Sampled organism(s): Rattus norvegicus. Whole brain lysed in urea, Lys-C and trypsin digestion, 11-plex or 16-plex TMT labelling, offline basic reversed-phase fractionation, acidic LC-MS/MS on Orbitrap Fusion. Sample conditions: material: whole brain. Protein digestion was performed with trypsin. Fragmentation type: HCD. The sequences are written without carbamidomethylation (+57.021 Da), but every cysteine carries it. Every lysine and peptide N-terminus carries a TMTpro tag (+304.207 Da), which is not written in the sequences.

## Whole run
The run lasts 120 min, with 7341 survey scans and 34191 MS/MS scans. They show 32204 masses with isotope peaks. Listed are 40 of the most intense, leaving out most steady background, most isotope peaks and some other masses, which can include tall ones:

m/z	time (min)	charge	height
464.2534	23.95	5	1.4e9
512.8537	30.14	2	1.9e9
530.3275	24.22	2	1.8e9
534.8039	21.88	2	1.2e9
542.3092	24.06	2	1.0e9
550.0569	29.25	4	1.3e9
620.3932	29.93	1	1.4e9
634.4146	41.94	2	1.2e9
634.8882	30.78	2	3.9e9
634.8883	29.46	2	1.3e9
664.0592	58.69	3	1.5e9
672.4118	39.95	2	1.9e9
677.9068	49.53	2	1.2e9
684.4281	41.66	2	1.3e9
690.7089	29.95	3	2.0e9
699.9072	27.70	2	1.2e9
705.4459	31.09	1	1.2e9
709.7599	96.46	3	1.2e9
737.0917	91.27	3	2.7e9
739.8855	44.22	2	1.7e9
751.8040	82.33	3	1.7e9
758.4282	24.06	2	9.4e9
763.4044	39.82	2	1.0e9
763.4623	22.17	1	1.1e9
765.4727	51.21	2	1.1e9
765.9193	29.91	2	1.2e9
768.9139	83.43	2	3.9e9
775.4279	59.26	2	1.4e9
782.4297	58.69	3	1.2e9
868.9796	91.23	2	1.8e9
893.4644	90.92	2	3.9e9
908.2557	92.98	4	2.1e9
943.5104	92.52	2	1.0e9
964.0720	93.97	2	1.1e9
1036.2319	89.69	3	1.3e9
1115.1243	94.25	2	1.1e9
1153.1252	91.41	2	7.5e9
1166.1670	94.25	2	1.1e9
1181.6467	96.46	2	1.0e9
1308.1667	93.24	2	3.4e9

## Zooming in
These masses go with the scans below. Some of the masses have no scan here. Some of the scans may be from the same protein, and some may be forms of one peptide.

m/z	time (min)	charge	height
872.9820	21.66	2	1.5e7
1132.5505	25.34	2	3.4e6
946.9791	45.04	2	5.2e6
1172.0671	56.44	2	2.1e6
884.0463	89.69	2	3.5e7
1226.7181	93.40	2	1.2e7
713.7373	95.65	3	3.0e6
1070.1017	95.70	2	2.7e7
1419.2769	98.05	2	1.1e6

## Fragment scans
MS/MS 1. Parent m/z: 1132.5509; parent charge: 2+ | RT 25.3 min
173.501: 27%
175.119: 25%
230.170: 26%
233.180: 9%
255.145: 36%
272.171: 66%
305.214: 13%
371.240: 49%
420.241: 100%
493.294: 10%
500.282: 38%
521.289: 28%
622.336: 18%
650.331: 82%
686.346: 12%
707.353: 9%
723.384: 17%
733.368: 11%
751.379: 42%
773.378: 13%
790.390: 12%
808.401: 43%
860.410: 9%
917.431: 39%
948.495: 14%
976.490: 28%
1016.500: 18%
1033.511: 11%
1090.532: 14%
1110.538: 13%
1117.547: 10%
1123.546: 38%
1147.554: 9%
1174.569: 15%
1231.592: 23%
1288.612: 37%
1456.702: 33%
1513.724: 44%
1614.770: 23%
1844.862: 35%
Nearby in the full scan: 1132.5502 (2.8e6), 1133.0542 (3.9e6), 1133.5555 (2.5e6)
Call: DTETGPAGGGTVGSSGEEVPR
Reliability: near certain, 99%
Explained peaks: {"175.119": "y1", "255.145": "y2-NH3", "272.171": "y2", "305.214": "tag ion", "371.240": "y3", "420.241": "b1", "493.294": "a2", "500.282": "y4", "521.289": "b2", "622.336": "a3", "650.331": "b3", "686.346": "y6", "723.384": "a4", "733.368": "b4-H2O", "751.379": "b4", "773.378": "y7", "790.390": "b5-H2O", "808.401": "b5", "860.410": "y8", "917.431": "y9", "948.495": "a7", "976.490": "b7", "1016.500": "y10", "1033.511": "b8", "1090.532": "b9", "1117.547": "y11", "1123.546": "parent-H2O^2+", "1147.554": "b10", "1174.569": "y12", "1231.592": "y13", "1288.612": "y14", "1456.702": "y16", "1513.724": "y17", "1614.770": "y18", "1844.862": "y20"}

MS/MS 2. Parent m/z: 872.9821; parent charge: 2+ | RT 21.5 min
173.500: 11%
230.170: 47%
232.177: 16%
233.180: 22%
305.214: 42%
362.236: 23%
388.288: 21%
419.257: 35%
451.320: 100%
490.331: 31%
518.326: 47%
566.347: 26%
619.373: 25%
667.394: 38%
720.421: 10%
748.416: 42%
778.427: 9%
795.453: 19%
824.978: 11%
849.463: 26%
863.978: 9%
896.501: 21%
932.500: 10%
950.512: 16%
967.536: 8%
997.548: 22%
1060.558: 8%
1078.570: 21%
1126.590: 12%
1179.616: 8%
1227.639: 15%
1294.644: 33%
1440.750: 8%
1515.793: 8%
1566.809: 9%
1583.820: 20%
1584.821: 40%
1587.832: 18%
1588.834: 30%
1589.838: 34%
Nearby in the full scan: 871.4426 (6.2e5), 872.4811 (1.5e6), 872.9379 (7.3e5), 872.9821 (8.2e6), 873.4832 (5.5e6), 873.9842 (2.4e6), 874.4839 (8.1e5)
Call: GGVTETTQTDK
Reliability: near certain, 99%
Explained peaks: {"305.214": "tag ion", "362.236": "b1", "419.257": "b2", "451.320": "y1", "490.331": "a3", "518.326": "b3", "566.347": "y2", "619.373": "b4", "667.394": "y3", "720.421": "a5", "748.416": "b5", "778.427": "y4-NH3", "795.453": "y4", "849.463": "b6", "863.978": "parent-H2O^2+", "896.501": "y5", "932.500": "b7-H2O", "950.512": "b7", "997.548": "y6", "1060.558": "b8-H2O", "1078.570": "b8", "1126.590": "y7", "1179.616": "b9", "1227.639": "y8", "1294.644": "b10"}

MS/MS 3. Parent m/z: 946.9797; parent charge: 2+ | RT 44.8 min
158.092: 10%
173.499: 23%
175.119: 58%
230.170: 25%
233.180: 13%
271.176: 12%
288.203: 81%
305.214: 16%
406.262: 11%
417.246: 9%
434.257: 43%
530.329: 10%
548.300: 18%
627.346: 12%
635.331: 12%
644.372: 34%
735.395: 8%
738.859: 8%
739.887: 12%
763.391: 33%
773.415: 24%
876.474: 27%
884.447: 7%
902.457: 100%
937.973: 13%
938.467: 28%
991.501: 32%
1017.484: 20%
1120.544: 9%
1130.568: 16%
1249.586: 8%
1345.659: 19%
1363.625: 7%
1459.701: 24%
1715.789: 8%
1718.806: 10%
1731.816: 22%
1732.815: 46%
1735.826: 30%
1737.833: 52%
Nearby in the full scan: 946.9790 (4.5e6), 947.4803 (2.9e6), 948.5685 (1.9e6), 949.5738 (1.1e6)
Call: ENSQLDEENLELR
Reliability: near certain, 99%
Explained peaks: {"158.092": "y1-NH3", "175.119": "y1", "271.176": "y2-NH3", "288.203": "y2", "305.214": "tag ion", "406.262": "a1", "417.246": "y3", "434.257": "b1", "530.329": "y4", "548.300": "b2", "627.346": "y5-NH3", "635.331": "b3", "644.372": "y5", "735.395": "a4", "763.391": "b4", "773.415": "y6", "876.474": "b5", "884.447": "y7-H2O", "902.457": "y7", "937.973": "parent-H2O^2+", "938.467": "parent-NH3^2+", "991.501": "b6", "1017.484": "y8", "1120.544": "b7", "1130.568": "y9", "1249.586": "b8", "1345.659": "y11", "1363.625": "b9", "1459.701": "y12"}

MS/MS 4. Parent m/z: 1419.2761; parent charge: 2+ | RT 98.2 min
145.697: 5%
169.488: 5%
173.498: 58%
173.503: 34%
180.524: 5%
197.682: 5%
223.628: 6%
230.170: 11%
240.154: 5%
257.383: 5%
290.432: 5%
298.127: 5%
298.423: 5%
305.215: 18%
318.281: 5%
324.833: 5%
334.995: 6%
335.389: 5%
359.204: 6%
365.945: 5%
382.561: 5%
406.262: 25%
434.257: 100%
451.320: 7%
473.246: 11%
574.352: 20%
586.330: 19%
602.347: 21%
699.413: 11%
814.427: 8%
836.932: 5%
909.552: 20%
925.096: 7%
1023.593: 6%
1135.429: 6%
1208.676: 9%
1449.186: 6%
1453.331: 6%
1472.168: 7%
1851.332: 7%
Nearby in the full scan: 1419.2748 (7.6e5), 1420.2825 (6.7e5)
Call: EPAPDSGLLGLFQGQNPLLLNSRP
Reliability: very likely, 90%
Explained peaks: {"305.215": "tag ion", "359.204": "y3", "406.262": "a1", "434.257": "b1", "473.246": "y4", "574.352": "a3", "586.330": "y5", "602.347": "b3", "814.427": "b5", "909.552": "y8", "1023.593": "y9", "1208.676": "y11"}

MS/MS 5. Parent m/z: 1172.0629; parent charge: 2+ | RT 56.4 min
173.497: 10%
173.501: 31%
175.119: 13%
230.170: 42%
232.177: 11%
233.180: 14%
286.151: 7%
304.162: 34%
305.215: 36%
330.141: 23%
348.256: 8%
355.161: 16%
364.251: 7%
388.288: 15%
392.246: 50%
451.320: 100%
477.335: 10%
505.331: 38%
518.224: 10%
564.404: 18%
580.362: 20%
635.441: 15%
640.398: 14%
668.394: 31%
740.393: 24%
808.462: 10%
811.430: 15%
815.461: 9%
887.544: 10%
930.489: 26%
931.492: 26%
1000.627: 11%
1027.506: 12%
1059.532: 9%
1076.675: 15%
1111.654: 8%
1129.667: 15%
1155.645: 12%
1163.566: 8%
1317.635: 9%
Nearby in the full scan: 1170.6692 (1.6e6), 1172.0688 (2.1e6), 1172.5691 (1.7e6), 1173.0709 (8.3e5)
Call: SLYFDEQESEACEK
Reliability: near certain, 99%
Explained peaks: {"305.215": "tag ion", "364.251": "a1", "392.246": "b1", "451.320": "y1", "477.335": "a2", "505.331": "b2", "580.362": "y2", "640.398": "a3", "668.394": "b3", "740.393": "y3", "811.430": "y4", "815.461": "b4", "930.489": "b5", "931.492": "b5 13C", "1027.506": "y6", "1059.532": "b6", "1163.566": "parent-NH3^2+"}

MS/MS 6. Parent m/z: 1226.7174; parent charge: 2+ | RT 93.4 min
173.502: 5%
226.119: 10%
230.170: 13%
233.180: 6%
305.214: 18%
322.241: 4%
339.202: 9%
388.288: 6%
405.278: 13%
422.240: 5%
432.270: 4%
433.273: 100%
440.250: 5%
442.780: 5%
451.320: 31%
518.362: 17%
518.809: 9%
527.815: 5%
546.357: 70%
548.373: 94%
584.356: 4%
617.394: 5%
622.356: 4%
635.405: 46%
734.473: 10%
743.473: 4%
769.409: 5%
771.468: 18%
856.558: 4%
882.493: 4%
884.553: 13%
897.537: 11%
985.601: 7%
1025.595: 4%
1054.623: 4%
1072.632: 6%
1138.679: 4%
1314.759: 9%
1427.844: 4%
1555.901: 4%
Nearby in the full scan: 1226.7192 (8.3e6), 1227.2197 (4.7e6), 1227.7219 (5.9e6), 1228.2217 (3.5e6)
Call: QLPQLTSLELQYVSPK
Reliability: near certain, 99%
Explained peaks: {"226.119": "int. PQ", "305.214": "tag ion", "339.202": "int. LPQ", "405.278": "a1", "433.273": "b1", "440.250": "int. PQLT", "451.320": "y1", "518.362": "a2", "546.357": "b2", "548.373": "y2", "617.394": "y3-H2O", "635.405": "y3", "734.473": "y4", "743.473": "a4", "771.468": "b4", "856.558": "a5", "884.553": "b5", "897.537": "y5", "985.601": "b6", "1025.595": "y6", "1054.623": "b7-H2O", "1072.632": "b7", "1138.679": "y7", "1314.759": "b9", "1427.844": "b10", "1555.901": "b11"}

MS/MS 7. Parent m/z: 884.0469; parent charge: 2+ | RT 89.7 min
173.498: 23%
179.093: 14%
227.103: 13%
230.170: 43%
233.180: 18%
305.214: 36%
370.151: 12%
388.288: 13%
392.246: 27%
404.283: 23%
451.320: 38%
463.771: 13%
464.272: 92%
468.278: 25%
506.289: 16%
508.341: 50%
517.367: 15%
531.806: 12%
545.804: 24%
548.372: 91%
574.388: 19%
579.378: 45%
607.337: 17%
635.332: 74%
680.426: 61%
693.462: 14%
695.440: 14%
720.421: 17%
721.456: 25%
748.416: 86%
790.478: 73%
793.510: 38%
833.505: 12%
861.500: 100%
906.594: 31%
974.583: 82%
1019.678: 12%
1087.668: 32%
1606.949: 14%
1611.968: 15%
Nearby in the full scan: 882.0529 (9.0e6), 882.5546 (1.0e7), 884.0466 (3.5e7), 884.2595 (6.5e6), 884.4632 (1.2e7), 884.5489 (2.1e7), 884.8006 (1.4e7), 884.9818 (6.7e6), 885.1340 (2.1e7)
Call: SNELLLLTAGK
Reliability: near certain, 99%
Explained peaks: {"305.214": "tag ion", "392.246": "b1", "451.320": "y1", "506.289": "b2", "508.341": "y2", "579.378": "y3", "607.337": "a3", "635.332": "b3", "680.426": "y4", "720.421": "a4", "748.416": "b4", "793.510": "y5", "833.505": "a5", "861.500": "b5", "906.594": "y6", "974.583": "b6", "1019.678": "y7", "1087.668": "b7"}

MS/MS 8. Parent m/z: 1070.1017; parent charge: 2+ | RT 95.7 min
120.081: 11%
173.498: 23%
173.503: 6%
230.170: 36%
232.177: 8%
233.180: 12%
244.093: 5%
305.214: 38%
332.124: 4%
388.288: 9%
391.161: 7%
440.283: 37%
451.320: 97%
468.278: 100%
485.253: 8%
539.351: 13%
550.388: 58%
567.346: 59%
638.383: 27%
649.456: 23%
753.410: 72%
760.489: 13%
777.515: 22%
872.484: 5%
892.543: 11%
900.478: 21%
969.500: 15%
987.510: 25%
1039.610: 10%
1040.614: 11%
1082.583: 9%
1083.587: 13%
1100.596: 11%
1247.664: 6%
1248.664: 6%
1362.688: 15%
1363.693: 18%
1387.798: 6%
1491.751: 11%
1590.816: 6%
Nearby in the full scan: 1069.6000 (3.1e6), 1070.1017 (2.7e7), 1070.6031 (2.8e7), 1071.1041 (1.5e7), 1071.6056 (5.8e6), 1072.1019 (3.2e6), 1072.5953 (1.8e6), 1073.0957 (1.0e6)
Call: YVADFSLFDQVVK
Reliability: near certain, 99%
Explained peaks: {"120.081": "imm F", "244.093": "int. DQ", "305.214": "tag ion", "391.161": "int. FDQ", "440.283": "a1", "451.320": "y1", "468.278": "b1", "539.351": "a2", "550.388": "y2", "567.346": "b2", "638.383": "b3", "649.456": "y3", "753.410": "b4", "760.489": "y4-NH3", "777.515": "y4", "872.484": "a5", "892.543": "y5", "900.478": "b5", "969.500": "b6-H2O", "987.510": "b6", "1039.610": "y6", "1040.614": "y6 13C", "1082.583": "b7-H2O", "1100.596": "b7", "1247.664": "b8", "1248.664": "b8 13C", "1362.688": "b9", "1363.693": "b9 13C"}

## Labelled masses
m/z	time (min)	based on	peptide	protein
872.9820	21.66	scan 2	GGVTETTQTDK	Bag3
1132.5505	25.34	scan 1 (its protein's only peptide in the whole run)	DTETGPAGGGTVGSSGEEVPR	Mtss2 (rests on one peptide)
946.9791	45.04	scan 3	ENSQLDEENLELR	Ccdc88a
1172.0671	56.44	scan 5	SLYFDEQESEACEK	Usp4
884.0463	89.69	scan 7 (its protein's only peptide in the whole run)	SNELLLLTAGK	C9h2orf69 (rests on one peptide)
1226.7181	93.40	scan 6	QLPQLTSLELQYVSPK	Mtor
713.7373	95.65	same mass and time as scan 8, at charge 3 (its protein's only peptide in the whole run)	YVADFSLFDQVVK	Kcnj10 (rests on one peptide)
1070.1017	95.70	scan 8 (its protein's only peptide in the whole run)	YVADFSLFDQVVK	Kcnj10 (rests on one peptide)
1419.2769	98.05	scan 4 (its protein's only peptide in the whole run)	EPAPDSGLLGLFQGQNPLLLNSRP	Isoc2a (rests on one peptide)